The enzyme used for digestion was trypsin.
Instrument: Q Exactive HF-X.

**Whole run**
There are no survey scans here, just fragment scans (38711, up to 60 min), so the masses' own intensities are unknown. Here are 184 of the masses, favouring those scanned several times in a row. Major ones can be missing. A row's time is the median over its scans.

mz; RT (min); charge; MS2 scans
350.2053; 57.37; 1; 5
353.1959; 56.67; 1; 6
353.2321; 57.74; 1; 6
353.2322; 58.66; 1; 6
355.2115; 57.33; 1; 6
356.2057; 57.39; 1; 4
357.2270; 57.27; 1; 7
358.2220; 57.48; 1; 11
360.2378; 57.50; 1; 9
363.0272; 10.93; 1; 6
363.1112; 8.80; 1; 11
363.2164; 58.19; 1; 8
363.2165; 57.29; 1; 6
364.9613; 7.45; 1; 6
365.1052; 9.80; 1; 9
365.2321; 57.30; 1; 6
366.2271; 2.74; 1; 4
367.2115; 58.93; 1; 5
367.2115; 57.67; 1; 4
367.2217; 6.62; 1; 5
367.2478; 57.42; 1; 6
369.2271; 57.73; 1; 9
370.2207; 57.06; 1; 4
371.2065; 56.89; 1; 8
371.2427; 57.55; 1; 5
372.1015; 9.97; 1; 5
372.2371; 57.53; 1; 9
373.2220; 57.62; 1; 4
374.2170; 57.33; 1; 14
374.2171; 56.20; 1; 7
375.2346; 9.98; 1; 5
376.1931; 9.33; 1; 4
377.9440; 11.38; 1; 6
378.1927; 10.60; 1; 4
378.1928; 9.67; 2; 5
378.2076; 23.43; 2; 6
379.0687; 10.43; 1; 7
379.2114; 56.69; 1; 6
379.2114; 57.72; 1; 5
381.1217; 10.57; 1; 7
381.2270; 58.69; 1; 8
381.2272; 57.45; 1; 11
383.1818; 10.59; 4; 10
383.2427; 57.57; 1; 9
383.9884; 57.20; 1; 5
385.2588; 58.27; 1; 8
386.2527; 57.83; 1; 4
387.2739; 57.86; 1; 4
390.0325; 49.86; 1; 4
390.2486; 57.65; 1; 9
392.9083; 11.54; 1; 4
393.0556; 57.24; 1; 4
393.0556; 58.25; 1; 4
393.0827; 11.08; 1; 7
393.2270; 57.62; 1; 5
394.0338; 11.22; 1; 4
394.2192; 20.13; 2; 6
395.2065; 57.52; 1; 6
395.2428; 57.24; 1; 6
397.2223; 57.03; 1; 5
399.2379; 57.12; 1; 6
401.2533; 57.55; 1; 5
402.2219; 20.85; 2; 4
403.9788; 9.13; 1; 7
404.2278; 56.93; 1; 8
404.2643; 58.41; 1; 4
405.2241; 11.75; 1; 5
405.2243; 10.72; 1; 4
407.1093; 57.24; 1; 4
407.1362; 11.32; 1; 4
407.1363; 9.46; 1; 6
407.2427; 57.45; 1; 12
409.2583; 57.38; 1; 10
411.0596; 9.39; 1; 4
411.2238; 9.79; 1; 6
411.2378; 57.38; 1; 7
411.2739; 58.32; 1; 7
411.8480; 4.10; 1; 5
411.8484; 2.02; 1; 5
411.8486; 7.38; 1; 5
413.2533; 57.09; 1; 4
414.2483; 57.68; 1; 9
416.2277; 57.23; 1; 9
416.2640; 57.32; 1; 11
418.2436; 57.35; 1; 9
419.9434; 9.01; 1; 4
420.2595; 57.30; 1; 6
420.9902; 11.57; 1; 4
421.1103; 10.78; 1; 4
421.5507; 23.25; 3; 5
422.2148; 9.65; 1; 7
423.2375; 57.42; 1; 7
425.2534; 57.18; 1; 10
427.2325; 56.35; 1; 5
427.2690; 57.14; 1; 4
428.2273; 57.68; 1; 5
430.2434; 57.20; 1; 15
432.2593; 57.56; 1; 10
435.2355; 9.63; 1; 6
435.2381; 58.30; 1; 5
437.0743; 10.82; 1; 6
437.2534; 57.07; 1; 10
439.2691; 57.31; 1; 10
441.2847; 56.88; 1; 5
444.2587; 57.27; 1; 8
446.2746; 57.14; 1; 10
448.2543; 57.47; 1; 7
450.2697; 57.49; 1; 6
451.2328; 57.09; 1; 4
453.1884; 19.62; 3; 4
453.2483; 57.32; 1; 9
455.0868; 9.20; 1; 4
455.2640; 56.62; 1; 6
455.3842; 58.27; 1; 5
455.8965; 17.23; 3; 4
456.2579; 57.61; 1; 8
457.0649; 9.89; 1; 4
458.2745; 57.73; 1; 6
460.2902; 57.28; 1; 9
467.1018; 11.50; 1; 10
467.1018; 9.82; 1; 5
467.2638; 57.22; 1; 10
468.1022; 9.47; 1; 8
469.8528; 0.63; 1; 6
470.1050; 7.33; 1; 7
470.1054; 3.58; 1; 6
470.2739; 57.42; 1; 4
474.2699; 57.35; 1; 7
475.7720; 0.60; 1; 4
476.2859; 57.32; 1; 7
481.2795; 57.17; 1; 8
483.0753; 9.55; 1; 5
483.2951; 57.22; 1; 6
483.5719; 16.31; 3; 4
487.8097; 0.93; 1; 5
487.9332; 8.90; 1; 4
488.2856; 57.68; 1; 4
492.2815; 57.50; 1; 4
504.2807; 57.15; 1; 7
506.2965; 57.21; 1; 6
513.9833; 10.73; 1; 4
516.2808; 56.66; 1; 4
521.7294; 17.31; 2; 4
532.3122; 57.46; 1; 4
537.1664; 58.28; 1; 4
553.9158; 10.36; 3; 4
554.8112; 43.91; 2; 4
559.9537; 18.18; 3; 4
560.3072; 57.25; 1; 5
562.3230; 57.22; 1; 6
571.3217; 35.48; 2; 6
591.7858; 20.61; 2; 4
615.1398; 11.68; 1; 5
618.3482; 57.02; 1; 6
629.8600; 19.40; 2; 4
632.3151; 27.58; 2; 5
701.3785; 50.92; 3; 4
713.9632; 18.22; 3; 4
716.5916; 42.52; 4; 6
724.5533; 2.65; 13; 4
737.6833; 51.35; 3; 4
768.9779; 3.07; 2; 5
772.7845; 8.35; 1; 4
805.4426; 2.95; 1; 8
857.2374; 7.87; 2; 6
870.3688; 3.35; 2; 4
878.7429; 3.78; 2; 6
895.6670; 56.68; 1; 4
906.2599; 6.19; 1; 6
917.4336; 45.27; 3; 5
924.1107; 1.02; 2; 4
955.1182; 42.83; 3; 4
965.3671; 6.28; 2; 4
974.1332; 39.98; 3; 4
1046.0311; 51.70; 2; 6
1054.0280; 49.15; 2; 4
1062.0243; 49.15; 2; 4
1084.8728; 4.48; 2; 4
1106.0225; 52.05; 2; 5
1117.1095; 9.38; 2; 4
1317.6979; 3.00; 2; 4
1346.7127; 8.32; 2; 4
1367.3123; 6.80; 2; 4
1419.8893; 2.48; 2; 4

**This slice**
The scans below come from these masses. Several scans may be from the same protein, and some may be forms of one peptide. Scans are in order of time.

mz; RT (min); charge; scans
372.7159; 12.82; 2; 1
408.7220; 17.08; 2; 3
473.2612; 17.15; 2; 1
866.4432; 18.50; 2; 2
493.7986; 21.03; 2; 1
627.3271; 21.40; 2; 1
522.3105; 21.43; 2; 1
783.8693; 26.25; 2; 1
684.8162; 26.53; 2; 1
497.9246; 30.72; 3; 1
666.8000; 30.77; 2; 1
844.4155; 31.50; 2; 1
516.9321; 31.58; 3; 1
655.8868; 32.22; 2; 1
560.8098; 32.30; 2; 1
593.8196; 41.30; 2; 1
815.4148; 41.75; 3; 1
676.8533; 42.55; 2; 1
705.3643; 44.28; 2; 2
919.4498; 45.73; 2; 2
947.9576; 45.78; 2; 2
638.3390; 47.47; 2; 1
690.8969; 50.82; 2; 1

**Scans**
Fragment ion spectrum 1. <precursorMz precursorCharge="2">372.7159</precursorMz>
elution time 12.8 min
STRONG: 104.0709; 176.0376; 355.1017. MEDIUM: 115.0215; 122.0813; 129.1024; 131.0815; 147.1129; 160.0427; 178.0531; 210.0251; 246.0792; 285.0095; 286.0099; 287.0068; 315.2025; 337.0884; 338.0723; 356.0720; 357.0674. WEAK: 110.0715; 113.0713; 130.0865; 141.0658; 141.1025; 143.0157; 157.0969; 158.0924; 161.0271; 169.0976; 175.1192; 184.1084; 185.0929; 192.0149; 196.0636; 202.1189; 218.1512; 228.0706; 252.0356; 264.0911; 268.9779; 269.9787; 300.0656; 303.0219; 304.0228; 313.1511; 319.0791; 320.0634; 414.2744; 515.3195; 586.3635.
Peak identities: 129.10 y1-H2O; 130.09 y1-NH3; 147.11 y1; 202.12 a2; 218.15 y2; 313.15 b3-H2O; 315.20 y3; 414.27 y4; 515.32 y5
Rank 1: QTTVPAK
Est. probability: 90%

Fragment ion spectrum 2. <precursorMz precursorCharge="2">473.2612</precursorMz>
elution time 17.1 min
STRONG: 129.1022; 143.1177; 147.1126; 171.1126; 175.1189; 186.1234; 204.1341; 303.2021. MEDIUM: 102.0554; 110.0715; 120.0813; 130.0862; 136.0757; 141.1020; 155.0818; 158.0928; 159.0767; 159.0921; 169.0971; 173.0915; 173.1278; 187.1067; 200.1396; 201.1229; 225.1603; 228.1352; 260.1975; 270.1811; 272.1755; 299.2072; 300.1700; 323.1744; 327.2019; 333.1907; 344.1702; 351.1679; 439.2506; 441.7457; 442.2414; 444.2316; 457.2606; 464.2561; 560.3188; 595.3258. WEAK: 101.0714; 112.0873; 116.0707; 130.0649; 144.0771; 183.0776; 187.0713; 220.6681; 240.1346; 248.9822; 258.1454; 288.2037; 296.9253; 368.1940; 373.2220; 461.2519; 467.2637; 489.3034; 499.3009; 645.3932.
Peak identities: 101.07 immonium Q; 102.06 a1; 129.10 y1-H2O; 130.09 y1-NH3; 147.11 y1; 159.09 immonium W; 173.09 a2; 183.08 b2-H2O; 333.19 y2; 368.19 b3-H2O; 373.22 y5^2; 461.25 y3; 464.26 p-H2O^2; 467.26 b4-H2O; 560.32 y4; 595.33 b5-H2O
Rank 1: EAK(+57.02)VQWK
Est. probability: 70%
Other contenders: none of these (30%)

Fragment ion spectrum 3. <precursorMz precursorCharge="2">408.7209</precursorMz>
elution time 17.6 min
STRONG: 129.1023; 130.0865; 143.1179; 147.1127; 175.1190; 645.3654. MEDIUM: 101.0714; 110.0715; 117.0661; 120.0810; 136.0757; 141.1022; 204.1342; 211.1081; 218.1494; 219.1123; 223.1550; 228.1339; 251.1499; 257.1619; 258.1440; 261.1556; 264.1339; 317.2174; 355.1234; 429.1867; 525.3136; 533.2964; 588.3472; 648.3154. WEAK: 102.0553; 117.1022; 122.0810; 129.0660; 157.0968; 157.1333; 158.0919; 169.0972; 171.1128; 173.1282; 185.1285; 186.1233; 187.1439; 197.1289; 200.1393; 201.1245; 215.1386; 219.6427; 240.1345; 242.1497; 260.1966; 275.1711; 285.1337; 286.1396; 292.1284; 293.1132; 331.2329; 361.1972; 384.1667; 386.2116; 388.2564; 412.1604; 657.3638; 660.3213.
Peak identities: 101.07 a1; 110.07 immonium H; 129.07 b1; 129.10 y1-H2O; 130.09 y1-NH3; 136.08 immonium Y; 147.11 y1; 242.15 internal AGL; 260.20 y2; 264.13 a2; 292.13 b2; 317.22 y3; 388.26 y4; 429.19 b3; 525.31 y5
Rank 1: (+57.02)-AYHAGLK
Est. probability: 85%
Other contenders: none of these (15%)

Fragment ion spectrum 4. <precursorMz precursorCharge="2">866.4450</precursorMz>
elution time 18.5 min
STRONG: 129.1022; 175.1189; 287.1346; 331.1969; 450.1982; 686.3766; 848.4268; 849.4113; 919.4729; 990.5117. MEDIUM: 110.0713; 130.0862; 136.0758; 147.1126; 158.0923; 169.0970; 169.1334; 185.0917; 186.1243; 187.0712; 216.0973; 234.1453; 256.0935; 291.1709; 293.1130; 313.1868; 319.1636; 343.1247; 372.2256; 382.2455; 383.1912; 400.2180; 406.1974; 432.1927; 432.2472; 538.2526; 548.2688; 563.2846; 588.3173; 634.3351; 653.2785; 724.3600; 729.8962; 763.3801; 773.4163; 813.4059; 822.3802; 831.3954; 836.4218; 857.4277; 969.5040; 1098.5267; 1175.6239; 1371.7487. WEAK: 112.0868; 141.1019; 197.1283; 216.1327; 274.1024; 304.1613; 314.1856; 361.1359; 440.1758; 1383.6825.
Peak identities: 129.10 y1-H2O; 130.09 y1-NH3; 147.11 y1; 169.13 internal PV-CO; 185.09 internal SP; 187.07 b2; 197.13 internal PV; 216.13 y2-H2O; 234.15 y2; 256.09 b3-H2O; 274.10 b3; 313.19 y3-H2O; 331.20 y3; 343.12 b4-H2O; 361.14 b4; 382.25 internal PVK(+57.02); 432.25 y4; 440.18 b5-H2O; 588.32 y11^2; 634.34 y6; 686.38 y13^2; 724.36 b7-H2O; 729.90 y14^2; 763.38 y7; 773.42 y15^2; 813.41 b8; 857.43 p-H2O^2; 919.47 y9; 969.50 b10; 990.51 y10; 1098.53 b11; 1175.62 y11; 1371.75 y13; 1383.68 b14-H2O
Rank 1: ADSSPVK(+57.02)AGVETTTPSK
Est. probability: 90%

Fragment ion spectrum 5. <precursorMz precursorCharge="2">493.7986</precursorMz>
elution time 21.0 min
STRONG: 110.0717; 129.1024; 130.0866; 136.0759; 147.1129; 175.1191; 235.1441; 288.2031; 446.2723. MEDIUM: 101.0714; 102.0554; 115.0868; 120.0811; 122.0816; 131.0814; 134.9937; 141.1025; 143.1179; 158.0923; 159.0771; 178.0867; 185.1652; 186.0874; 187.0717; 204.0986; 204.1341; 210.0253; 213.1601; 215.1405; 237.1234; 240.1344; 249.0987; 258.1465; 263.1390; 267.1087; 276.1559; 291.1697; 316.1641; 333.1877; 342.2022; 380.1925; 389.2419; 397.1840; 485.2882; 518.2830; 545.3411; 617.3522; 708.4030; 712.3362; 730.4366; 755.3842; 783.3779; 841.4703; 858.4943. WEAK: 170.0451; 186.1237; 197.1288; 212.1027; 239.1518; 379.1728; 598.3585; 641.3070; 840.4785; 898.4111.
Peak identities: 101.07 immonium Q; 102.06 immonium E; 129.10 y1-H2O; 130.09 y1-NH3; 147.11 y1; 239.15 b2-H2O; 240.13 b2-NH3; 258.15 y2-H2O; 276.16 y2; 291.17 b5-NH3^2; 389.24 y3; 485.29 p-NH3^2; 518.28 y4; 598.36 b5; 617.35 y5; 730.44 y6; 840.48 b7; 841.47 y7-NH3; 858.49 y7
Rank 1: KQLVEIEK
Est. probability: 99%

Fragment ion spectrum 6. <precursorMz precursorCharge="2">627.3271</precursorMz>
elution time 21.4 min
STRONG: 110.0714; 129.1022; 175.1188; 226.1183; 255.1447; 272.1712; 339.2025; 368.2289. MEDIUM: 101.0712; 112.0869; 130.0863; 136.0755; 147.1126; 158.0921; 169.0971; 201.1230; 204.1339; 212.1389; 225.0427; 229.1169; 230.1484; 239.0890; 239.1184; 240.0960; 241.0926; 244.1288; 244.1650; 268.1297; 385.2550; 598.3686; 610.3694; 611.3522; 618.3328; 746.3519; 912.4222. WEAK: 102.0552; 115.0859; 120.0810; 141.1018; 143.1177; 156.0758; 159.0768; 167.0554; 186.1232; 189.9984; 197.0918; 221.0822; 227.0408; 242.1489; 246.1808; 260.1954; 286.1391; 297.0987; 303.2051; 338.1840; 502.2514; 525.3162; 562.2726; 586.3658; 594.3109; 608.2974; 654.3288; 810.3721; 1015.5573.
Peak identities: 101.07 immonium Q; 110.07 immonium H; 130.09 y1-NH3; 147.11 y1; 239.12 b2; 246.18 y2; 594.31 b5; 618.33 p-H2O^2; 1015.56 y8
Rank 1: HTLNQIDE(+57.02)VK
Est. probability: 20%
Other contenders: HTLNQID(+57.02)EVK (10%); none of these (70%)

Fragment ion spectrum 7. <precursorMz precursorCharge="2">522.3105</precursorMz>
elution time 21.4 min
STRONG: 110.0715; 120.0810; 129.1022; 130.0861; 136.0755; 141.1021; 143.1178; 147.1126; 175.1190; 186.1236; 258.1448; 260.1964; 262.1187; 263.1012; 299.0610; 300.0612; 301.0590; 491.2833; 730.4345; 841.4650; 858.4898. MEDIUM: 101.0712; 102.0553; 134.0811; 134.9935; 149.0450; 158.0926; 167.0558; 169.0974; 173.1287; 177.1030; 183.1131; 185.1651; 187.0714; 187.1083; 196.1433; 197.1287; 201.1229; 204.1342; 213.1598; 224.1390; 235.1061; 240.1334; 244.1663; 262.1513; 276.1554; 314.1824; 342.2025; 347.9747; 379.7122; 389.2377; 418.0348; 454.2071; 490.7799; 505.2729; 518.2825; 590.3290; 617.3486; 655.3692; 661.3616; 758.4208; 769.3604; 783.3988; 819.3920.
Relative to scan 5, the neutral mass is about 57.02 Da heavier. Recurring here: that scan's y1, y2, y3, y4, y5, y6 and y7.
Peak identities: 101.07 immonium Q; 102.06 immonium E; 129.10 y1-H2O; 130.09 y1-NH3; 147.11 y1; 186.12 b1; 258.14 y2-H2O; 276.16 y2; 314.18 b2; 342.20 internal LVE; 389.24 y3; 518.28 y4; 617.35 y5; 730.43 y6; 841.47 y7-NH3; 858.49 y7
Rank 1: (+57.02)-KQLVEIEK
Est. probability: 75%
Other contenders: K(+57.02)QLVEIEK (15%)

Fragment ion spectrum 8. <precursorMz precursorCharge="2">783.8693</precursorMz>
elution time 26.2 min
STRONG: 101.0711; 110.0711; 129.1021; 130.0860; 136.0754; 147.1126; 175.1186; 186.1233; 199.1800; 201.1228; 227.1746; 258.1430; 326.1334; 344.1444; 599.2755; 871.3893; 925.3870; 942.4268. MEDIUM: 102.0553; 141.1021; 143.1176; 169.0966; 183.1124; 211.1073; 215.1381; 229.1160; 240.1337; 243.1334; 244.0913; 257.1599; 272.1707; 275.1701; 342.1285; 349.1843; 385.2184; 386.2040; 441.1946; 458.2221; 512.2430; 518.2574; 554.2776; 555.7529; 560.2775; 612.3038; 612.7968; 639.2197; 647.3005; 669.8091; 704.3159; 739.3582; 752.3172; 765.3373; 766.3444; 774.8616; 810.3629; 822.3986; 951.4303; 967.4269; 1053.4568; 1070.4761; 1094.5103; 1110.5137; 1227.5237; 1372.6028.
Peak identities: 101.07 immonium Q; 102.06 a1; 129.10 y1-H2O; 130.09 y1-NH3; 136.08 immonium Y; 147.11 y1; 201.12 a2; 211.11 b2-H2O; 229.12 b2; 257.16 y2-H2O; 258.14 y2-NH3; 275.17 y2; 326.13 b3-H2O; 344.14 b3; 385.22 y3-H2O; 386.20 y3-NH3; 518.26 y4; 555.75 y8^2; 612.30 y9^2; 647.30 y5; 669.81 y10^2; 739.36 b6-H2O; 774.86 p-H2O^2; 810.36 y6; 925.39 y7; 1110.51 y8
Rank 1: EVDLK(+57.02)DYEDQQK
Est. probability: 75%
Other contenders: none of these (25%)

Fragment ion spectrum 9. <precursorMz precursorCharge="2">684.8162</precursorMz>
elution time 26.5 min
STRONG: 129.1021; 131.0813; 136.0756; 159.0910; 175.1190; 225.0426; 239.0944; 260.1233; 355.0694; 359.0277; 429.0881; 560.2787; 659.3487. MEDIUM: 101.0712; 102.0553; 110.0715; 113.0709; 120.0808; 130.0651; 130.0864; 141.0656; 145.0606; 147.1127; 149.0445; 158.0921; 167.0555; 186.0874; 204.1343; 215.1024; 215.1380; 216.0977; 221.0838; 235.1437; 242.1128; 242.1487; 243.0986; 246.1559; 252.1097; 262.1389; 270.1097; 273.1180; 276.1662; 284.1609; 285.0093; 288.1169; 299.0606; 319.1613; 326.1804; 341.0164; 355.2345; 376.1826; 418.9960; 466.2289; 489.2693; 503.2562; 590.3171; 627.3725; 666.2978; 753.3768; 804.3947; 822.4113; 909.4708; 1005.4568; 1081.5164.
Peak identities: 102.06 immonium E; 129.10 y1-H2O; 130.09 y1-NH3; 131.08 a1; 136.08 immonium Y; 147.11 y1; 260.12 a2; 262.14 y2; 270.11 b2-H2O; 288.12 b2; 376.18 y3; 489.27 y4; 590.32 y5; 753.38 y6; 909.47 y8; 1081.52 y10
Rank 1: (+57.02)-TEGDGVYTLNDK
Est. probability: 55%
Other contenders: TE(+57.02)GDGVYTLNDK (15%); none of these (30%)

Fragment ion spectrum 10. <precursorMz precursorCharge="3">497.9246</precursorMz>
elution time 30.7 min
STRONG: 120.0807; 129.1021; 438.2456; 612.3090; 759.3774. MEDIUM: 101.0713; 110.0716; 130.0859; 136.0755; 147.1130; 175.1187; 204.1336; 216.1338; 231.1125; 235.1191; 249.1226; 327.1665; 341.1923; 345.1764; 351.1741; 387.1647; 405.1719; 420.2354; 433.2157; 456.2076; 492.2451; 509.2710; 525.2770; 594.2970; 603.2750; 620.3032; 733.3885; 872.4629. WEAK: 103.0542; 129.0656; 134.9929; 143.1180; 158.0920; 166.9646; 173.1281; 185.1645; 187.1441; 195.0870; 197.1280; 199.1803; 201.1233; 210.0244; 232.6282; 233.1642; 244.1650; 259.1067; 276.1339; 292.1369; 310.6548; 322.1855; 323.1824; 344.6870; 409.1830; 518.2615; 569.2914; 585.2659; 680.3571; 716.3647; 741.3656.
Peak identities: 101.07 immonium Q; 110.07 immonium H; 120.08 immonium F; 129.10 y1-H2O; 130.09 y1-NH3; 147.11 y1; 195.09 internal HG; 204.13 y2; 216.13 b2; 235.12 internal PH; 276.13 internal FQ; 310.65 b5^2; 323.18 y3-H2O; 327.17 b3-H2O; 341.19 y3; 345.18 b3; 409.18 internal SSPH; 420.24 y4-H2O; 438.25 y4; 492.25 b4; 518.26 internal EFQL; 525.28 y5; 594.30 y6-H2O; 603.28 b5-NH3; 612.31 y6; 620.30 b5; 716.36 b6-NH3; 733.39 b6; 741.37 y7-H2O; 759.38 y7; 872.46 y8
Rank 1: SKEFQLFSSPHGK
Est. probability: 99%

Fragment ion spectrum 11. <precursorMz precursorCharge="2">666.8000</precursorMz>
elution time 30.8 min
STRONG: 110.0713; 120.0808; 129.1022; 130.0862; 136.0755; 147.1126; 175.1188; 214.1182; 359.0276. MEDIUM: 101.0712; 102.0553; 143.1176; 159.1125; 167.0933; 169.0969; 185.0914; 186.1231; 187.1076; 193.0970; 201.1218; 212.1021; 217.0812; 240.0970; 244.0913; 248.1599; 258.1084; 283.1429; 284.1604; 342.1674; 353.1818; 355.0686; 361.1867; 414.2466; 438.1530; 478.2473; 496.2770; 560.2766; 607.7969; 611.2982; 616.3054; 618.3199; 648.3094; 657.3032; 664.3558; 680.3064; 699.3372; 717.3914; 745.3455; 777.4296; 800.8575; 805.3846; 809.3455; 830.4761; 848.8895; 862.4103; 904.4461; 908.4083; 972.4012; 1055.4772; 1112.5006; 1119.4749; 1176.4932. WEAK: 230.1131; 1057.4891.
Peak identities: 102.06 immonium E; 120.08 immonium F; 129.10 a1; 136.08 immonium Y; 175.12 y1; 186.12 a2; 214.12 b2; 361.19 b3; 414.25 y4-CH4SO; 478.25 y4; 616.31 y6-CH4SO; 680.31 y6; 745.35 y7-CH4SO; 809.35 y7; 908.41 y8-CH4SO; 972.40 y8; 1055.48 y9-CH4SO; 1112.50 y10-CH4SO; 1119.47 y9; 1176.49 y10
Rank 1: (+57.02)-VGFYESDVM(+15.99)GR
Est. probability: 85%
Other contenders: none of these (15%)

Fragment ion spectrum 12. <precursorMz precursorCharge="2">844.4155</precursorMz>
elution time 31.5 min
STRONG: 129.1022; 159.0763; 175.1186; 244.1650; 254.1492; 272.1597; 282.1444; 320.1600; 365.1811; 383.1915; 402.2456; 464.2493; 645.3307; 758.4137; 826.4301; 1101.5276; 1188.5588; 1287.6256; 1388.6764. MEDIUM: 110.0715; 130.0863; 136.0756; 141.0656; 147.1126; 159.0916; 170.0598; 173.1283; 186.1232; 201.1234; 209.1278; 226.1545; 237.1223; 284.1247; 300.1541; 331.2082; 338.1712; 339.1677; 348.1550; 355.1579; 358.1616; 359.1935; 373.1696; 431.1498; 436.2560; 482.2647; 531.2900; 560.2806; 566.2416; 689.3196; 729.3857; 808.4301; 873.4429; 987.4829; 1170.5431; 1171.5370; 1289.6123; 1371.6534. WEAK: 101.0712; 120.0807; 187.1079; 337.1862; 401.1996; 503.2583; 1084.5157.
Peak identities: 159.08 a1; 173.13 internal TV-CO; 175.12 y1; 187.11 internal VS; 201.12 internal TV; 272.16 a2; 282.14 b2-H2O; 300.15 b2; 331.21 y3; 383.19 b3-H2O; 401.20 b3; 402.25 y4; 431.15 internal SNND; 482.26 b4-H2O; 531.29 y5; 645.33 y6; 758.41 y7; 873.44 y8; 987.48 y9; 1101.53 y10; 1170.54 y11-H2O; 1171.54 y11-NH3; 1188.56 y11; 1287.63 y12; 1371.65 y13-NH3; 1388.68 y13
Rank 1: (+57.02)-ELTVSNNDINEAGVR
Est. probability: 35%
Other contenders: E(+57.02)LTVSNNDINEAGVR (30%); none of these (35%)

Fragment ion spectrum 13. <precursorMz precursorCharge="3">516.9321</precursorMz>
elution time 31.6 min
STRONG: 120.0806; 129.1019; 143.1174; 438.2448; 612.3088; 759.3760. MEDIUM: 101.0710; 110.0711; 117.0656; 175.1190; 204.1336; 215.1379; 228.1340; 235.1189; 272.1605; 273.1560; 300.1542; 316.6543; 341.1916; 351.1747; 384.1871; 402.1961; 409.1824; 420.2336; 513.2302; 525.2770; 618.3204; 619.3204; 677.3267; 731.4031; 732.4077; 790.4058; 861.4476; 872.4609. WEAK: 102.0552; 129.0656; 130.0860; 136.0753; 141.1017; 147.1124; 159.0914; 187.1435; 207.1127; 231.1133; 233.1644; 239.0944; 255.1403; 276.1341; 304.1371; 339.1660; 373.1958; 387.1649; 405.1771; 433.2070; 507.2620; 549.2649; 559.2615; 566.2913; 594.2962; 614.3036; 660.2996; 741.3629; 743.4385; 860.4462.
Against scan 10, this peptide measures about 57.02 Da heavier. Recurring here: scan 10's y1, y2, y3, y4, y5, y6, y7 and y8. Shifted by that mass, divided by the ion's charge: that scan's b2 to 273.16, b3 to 402.20, b4 to 549.26, b5 to 677.33, b5^2 to 339.17.
Peak identities: 101.07 immonium Q; 102.06 immonium E; 110.07 immonium H; 117.07 a1; 120.08 immonium F; 129.10 y1-H2O; 130.09 y1-NH3; 147.11 y1; 204.13 y2; 235.12 internal PH; 273.16 b2; 276.13 internal FQ; 339.17 b5^2; 341.19 y3; 384.19 b3-H2O; 387.16 internal EFQ-H2O; 402.20 b3; 405.18 internal EFQ; 409.18 internal SSPH; 420.23 y4-H2O; 438.24 y4; 507.26 y5-H2O; 525.28 y5; 549.26 b4; 594.30 y6-H2O; 612.31 y6; 660.30 b5-NH3; 677.33 b5; 741.36 y7-H2O; 759.38 y7; 790.41 b6; 872.46 y8
Rank 1: (+57.02)-SKEFQLFSSPHGK
Est. probability: 65%
Other contenders: SK(+57.02)EFQLFSSPHGK (5%); none of these (30%)

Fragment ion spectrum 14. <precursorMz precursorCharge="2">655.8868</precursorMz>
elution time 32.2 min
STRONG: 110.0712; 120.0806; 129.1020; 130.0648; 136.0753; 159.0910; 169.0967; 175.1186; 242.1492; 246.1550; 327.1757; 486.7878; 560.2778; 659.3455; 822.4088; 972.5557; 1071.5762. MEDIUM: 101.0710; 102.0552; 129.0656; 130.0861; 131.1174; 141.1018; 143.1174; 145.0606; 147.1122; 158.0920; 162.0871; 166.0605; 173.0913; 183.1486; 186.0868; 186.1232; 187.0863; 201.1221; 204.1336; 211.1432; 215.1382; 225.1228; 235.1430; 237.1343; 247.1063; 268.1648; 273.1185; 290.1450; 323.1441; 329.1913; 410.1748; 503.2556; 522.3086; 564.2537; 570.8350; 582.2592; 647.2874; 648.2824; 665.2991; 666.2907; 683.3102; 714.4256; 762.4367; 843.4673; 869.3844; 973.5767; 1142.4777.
Peak identities: 129.10 y1-H2O; 130.09 y1-NH3; 143.12 a2; 147.11 y1; 268.16 b3; 486.79 y8^2; 522.31 y9^2; 570.84 y10^2; 762.44 y6; 972.56 y8
Rank 1: GLPAPIE(+57.02)KTISK
Est. probability: 20%
Other contenders: GLPAPIEK(+57.02)TISK (20%); none of these (60%)

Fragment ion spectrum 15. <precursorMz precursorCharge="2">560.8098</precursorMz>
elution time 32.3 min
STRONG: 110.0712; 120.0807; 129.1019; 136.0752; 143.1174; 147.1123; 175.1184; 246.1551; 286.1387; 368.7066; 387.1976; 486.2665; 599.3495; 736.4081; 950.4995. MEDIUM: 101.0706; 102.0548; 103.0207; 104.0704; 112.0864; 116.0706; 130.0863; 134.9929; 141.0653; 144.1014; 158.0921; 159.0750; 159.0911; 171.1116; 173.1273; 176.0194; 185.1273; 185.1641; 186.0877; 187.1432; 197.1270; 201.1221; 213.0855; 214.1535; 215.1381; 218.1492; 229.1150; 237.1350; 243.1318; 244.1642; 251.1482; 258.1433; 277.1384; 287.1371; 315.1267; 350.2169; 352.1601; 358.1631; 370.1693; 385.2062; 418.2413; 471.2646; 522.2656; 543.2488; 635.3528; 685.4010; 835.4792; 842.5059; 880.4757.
Peak identities: 110.07 immonium H; 112.09 immonium R-NH3; 143.12 a1; 158.09 y1-NH3; 171.11 b1; 175.12 y1; 197.13 internal VP; 213.09 internal PD; 237.14 internal VH; 251.15 internal HL; 258.14 a2; 286.14 b2; 350.22 internal VHL; 352.16 internal DVH; 368.71 y6^2; 370.17 y3-NH3; 385.21 b3; 387.20 y3; 418.24 y7^2; 486.27 y4; 522.27 b4; 599.35 y5; 635.35 b5; 736.41 y6; 835.48 y7; 950.50 y8
Rank 1: (+57.02)-IDVHLVPDR
Est. probability: 90%

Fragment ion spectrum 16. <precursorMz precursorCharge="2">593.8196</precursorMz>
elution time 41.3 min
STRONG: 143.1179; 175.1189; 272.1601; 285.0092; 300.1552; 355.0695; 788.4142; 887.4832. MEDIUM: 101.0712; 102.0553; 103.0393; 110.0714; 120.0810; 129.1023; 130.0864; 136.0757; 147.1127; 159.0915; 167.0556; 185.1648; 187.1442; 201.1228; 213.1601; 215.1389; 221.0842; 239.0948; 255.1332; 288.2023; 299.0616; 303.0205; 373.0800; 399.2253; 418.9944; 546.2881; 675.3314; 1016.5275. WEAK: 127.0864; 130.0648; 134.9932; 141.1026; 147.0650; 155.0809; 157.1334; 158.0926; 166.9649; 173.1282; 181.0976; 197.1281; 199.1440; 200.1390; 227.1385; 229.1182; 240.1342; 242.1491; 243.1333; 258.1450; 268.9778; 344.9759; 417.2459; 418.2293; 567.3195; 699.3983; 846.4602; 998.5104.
Peak identities: 102.06 immonium E; 143.12 a1; 158.09 y1-NH3; 175.12 y1; 185.16 internal VL-CO; 201.12 internal EV-CO; 213.16 internal VL; 215.14 internal LE-CO; 229.12 internal EV; 243.13 internal LE; 272.16 a2; 288.20 y2; 300.16 b2; 399.23 b3; 417.25 y3; 546.29 y4; 675.33 y5; 788.41 y6; 887.48 y7; 998.51 y8-H2O; 1016.53 y8
Rank 1: (+57.02)-IEVLEEELR
Est. probability: 80%
Other contenders: none of these (20%)

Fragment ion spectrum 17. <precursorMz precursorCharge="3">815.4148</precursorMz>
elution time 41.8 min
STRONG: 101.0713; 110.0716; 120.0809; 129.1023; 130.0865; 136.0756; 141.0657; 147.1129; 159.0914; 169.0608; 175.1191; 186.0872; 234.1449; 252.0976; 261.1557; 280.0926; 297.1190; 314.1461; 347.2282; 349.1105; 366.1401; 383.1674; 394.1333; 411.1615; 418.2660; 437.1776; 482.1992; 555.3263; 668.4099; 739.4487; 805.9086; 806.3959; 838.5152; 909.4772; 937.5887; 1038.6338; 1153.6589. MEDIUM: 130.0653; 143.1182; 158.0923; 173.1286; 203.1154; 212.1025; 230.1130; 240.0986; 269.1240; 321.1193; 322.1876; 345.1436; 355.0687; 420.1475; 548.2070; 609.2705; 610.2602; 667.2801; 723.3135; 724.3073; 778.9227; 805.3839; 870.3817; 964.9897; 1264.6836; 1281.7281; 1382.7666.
Peak identities: 101.07 immonium Q; 110.07 immonium H; 120.08 immonium F; 129.10 y1-H2O; 130.09 y1-NH3; 147.11 y1; 158.09 a1; 186.09 b1; 212.10 internal TQ-H2O; 230.11 internal TQ; 234.14 y2; 297.12 b2-NH3; 314.15 b2; 322.19 internal ALH; 345.14 internal TQD; 347.23 y3; 411.16 b3-NH3; 418.27 y4; 482.20 b4-NH3; 555.33 y5; 609.27 b5-H2O; 610.26 b5-NH3; 667.28 b6-NH3; 668.41 y6; 723.31 b7-H2O; 724.31 b7-NH3; 739.45 y7; 778.92 y15^2; 838.52 y8; 870.38 b8-H2O; 909.48 y18^2; 937.59 y9; 964.99 y19-NH3^2; 1038.63 y10; 1153.66 y11; 1264.68 y12-NH3; 1281.73 y12; 1382.77 y13
Rank 1: (+57.02)-QQNAQGGFSSTQDTVVALHALSK
Est. probability: 45%
Other contenders: none of these (55%)

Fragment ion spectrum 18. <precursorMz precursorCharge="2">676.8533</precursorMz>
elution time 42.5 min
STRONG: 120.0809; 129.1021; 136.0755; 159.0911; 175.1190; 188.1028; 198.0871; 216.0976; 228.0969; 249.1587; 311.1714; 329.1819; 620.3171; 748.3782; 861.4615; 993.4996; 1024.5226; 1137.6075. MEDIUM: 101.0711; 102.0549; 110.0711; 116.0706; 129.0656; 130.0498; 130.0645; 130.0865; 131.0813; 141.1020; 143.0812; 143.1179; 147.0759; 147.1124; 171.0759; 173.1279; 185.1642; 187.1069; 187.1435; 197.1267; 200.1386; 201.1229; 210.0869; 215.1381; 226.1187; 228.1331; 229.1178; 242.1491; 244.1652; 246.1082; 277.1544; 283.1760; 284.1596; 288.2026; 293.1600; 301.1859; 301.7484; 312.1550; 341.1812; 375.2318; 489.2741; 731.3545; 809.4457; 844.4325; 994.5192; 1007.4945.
Peak identities: 101.07 immonium Q; 136.08 immonium Y; 173.13 internal SL-CO; 175.12 y1; 187.14 internal TL-CO; 188.10 a2; 197.13 internal TL-H2O; 198.09 b2-H2O; 201.12 internal SL; 215.14 internal TL; 216.10 b2; 242.15 internal LQ; 249.16 internal LY-CO; 277.15 internal LY; 288.20 y2; 301.19 a3; 311.17 b3-H2O; 312.16 b3-NH3; 329.18 b3; 375.23 y3; 489.27 y4; 620.32 y5; 731.35 y6-NH3; 748.38 y6; 844.43 y7-NH3; 861.46 y7; 1007.49 y8-NH3; 1024.52 y8; 1137.61 y9
Rank 1: NTLYLQMNSLR
Est. probability: 99%

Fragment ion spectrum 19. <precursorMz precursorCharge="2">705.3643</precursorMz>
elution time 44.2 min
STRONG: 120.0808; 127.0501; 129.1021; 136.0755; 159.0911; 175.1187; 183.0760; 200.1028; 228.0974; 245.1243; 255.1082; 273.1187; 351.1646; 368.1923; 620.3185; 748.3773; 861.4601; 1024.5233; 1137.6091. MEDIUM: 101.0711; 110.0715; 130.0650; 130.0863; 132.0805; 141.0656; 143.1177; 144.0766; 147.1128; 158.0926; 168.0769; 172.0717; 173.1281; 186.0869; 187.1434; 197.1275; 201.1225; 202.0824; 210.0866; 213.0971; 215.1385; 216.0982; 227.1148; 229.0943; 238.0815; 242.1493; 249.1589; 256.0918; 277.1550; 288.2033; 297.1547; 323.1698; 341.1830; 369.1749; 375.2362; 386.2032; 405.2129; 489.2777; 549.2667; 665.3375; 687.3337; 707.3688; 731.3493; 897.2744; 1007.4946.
Compared with scan 18, the neutral mass is about 57.02 Da heavier. Recurring here: scan 18's y2, y3, y4, y5, y6, y7, y8 and y9. Shifted by that mass: that scan's b2 to 273.12, b3 to 386.20.
Peak identities: 101.07 immonium Q; 136.08 immonium Y; 144.08 a1; 158.09 y1-NH3; 172.07 b1; 173.13 internal SL-CO; 175.12 y1; 187.14 internal TL-CO; 197.13 internal TL-H2O; 201.12 internal SL; 202.08 internal NS; 215.14 internal TL; 242.15 internal LQ; 245.12 a2; 249.16 internal LY-CO; 255.11 b2-H2O; 256.09 b2-NH3; 273.12 b2; 277.16 internal LY; 288.20 y2; 368.19 b3-H2O; 369.17 b3-NH3; 375.24 y3; 386.20 b3; 405.21 internal YLQ; 489.28 y4; 549.27 b4; 620.32 y5; 731.35 y6-NH3; 748.38 y6; 861.46 y7; 1007.49 y8-NH3; 1024.52 y8; 1137.61 y9
Rank 1: (+57.02)-NTLYLQMNSLR
Est. probability: 90%

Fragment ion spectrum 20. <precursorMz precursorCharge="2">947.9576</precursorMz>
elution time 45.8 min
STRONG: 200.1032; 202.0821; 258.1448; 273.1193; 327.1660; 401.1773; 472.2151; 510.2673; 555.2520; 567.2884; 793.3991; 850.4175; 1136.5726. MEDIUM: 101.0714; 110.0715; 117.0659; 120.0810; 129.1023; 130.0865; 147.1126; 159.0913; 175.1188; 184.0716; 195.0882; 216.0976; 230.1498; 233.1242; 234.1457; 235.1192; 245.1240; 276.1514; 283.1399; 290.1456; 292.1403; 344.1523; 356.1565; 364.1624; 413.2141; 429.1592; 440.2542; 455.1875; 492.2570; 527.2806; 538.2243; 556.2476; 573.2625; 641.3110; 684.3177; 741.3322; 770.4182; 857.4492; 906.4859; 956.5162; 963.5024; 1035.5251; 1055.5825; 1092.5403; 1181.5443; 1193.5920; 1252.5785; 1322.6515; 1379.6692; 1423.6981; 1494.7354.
Peak identities: 101.07 immonium Q; 110.07 immonium H; 117.07 a1; 129.10 y1-H2O; 130.09 y1-NH3; 147.11 y1; 159.09 immonium W; 184.07 b2-H2O; 200.10 internal AQ; 202.08 b2; 235.12 internal PH; 245.12 a3; 258.14 y2-H2O; 273.12 b3; 364.16 internal PHE; 401.18 b4; 413.21 y3; 455.19 b5-NH3; 472.22 b5; 492.26 y4-H2O; 510.27 y4; 555.25 b6-H2O; 573.26 b6; 741.33 b7-H2O; 793.40 y6; 906.49 y7; 1035.53 y8; 1136.57 y9; 1322.65 y10; 1423.70 y11; 1494.74 y12
Rank 1: (+57.02)-SGAQATWTELPWPHEK
Est. probability: 75%
Other contenders: none of these (25%)

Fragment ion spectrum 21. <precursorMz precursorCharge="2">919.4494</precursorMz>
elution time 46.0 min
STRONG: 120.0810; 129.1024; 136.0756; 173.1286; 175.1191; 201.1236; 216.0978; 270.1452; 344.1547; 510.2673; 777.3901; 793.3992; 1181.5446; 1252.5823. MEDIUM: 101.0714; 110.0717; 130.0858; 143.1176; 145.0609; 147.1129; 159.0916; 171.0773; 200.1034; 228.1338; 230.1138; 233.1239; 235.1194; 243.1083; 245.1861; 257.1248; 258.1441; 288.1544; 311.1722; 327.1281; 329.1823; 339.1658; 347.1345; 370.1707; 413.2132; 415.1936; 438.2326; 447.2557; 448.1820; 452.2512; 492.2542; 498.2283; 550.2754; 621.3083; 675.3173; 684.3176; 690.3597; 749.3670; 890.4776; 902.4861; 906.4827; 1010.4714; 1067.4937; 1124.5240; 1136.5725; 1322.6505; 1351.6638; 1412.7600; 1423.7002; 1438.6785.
Peak identities: 101.07 immonium Q; 110.07 immonium H; 129.10 y1-H2O; 130.09 y1-NH3; 145.06 b2; 147.11 y1; 159.09 immonium W; 216.10 b3; 257.12 internal GAQ; 258.14 y2-H2O; 327.13 b4-NH3; 344.15 b4; 413.21 y3; 415.19 b5; 492.25 y4-H2O; 498.23 b6-H2O; 510.27 y4; 793.40 y6; 906.48 y7; 1136.57 y9; 1322.65 y10; 1423.70 y11
Rank 1: SGAQATWTELPWPHEK
Est. probability: 99%
Apparently also in the isolation window: SISISVAGGGGGFGAAGGFGGR, charge 2, m/z 919.96; its peaks: 175.12 y1; 201.12 b2; 288.15 b3; 550.28 y6; 621.31 y7; 749.37 y9; 1124.52 y14; 1181.54 y15; 1252.58 y16; 1438.68 y18

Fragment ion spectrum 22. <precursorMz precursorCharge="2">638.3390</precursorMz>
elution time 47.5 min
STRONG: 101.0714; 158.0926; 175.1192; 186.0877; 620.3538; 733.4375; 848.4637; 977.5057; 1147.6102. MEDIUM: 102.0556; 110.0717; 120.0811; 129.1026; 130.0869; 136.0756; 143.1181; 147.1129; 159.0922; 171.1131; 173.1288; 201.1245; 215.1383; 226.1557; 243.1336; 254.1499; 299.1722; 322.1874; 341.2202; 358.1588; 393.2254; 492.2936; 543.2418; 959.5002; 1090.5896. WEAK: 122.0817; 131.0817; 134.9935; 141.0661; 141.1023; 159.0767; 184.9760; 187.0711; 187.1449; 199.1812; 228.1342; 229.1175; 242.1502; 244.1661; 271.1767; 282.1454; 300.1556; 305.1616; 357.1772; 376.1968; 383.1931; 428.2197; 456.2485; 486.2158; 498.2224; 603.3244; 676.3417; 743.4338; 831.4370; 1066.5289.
Peak identities: 101.07 a1; 102.06 immonium E; 120.08 immonium F; 143.12 internal GL-CO; 158.09 a2; 171.11 internal GL; 175.12 y1; 186.09 b2; 201.12 internal DL-CO; 215.14 internal LE-CO; 228.13 internal QV; 229.12 internal DL; 242.15 internal LQ; 243.13 internal LE; 271.18 a3; 282.15 internal GLE-H2O; 299.17 b3; 300.16 internal GLE; 305.16 y2-NH3; 322.19 y2; 341.22 internal LQV; 357.18 internal DLQ; 358.16 internal LED; 376.20 y3-NH3; 393.23 y3; 456.25 internal DLQV; 492.29 y4; 543.24 b5; 603.32 y5-NH3; 620.35 y5; 733.44 y6; 831.44 y7-NH3; 848.46 y7; 959.50 y8-H2O; 977.51 y8; 1090.59 y9; 1147.61 y10
Rank 1: (+57.02)-AGLEDLQVAFR
Est. probability: 85%
Other contenders: none of these (15%)

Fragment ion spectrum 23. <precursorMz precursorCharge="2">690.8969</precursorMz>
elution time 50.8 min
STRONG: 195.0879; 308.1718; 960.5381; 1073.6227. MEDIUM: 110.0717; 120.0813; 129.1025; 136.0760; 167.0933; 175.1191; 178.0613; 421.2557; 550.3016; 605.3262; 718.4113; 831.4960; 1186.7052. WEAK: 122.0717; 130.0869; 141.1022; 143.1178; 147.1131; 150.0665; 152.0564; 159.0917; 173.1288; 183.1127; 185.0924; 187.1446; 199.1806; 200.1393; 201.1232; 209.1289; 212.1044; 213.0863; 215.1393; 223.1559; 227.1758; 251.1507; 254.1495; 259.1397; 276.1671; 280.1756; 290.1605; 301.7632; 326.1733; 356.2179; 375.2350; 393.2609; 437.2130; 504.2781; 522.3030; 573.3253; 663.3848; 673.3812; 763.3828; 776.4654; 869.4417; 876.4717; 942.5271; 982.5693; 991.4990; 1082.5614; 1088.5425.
Peak identities: 110.07 immonium H; 167.09 a2; 173.13 internal VT-CO; 175.12 y1; 183.11 internal VT-H2O; 187.14 internal LT-CO; 195.09 b2; 199.18 internal IL-CO; 201.12 internal VT; 215.14 internal LT; 223.16 internal HI-CO; 227.18 internal IL; 251.15 internal HI; 259.14 y2-NH3; 276.17 y2; 280.18 a3; 290.16 b3-H2O; 308.17 b3; 356.22 internal ILE; 375.24 y3; 393.26 a4; 421.26 b4; 504.28 y4; 522.30 a5; 550.30 b5; 605.33 y5; 663.38 b6; 718.41 y6; 776.47 b7; 831.50 y7; 942.53 y8-H2O; 960.54 y8; 1073.62 y9; 1186.71 y10
Rank 1: GHILELLTEVTR
Est. probability: 99%

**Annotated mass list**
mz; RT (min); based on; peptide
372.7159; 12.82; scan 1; QTTVPAK
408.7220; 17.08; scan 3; (+57.02)-AYHAGLK
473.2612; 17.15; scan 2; EAK(+57.02)VQWK (uncertain)
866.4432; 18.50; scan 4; ADSSPVK(+57.02)AGVETTTPSK
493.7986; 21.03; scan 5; KQLVEIEK
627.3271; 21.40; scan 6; HTLNQIDE(+57.02)VK (only a guess)
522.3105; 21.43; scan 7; (+57.02)-KQLVEIEK (site uncertain)
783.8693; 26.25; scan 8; EVDLK(+57.02)DYEDQQK (uncertain)
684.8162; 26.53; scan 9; (+57.02)-TEGDGVYTLNDK (uncertain)
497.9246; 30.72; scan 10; SKEFQLFSSPHGK
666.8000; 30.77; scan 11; (+57.02)-VGFYESDVM(+15.99)GR
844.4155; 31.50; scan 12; (+57.02)-ELTVSNNDINEAGVR (only a guess)
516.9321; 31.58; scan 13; (+57.02)-SKEFQLFSSPHGK (uncertain)
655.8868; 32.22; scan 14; GLPAPIE(+57.02)KTISK (only a guess)
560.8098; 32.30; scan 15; (+57.02)-IDVHLVPDR
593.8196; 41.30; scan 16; (+57.02)-IEVLEEELR (uncertain)
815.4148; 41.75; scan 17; (+57.02)-QQNAQGGFSSTQDTVVALHALSK (only a guess)
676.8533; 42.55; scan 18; NTLYLQMNSLR
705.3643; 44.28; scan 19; (+57.02)-NTLYLQMNSLR
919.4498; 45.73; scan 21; SGAQATWTELPWPHEK
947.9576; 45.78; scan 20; (+57.02)-SGAQATWTELPWPHEK (uncertain)
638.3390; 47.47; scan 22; (+57.02)-AGLEDLQVAFR
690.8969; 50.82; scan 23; GHILELLTEVTR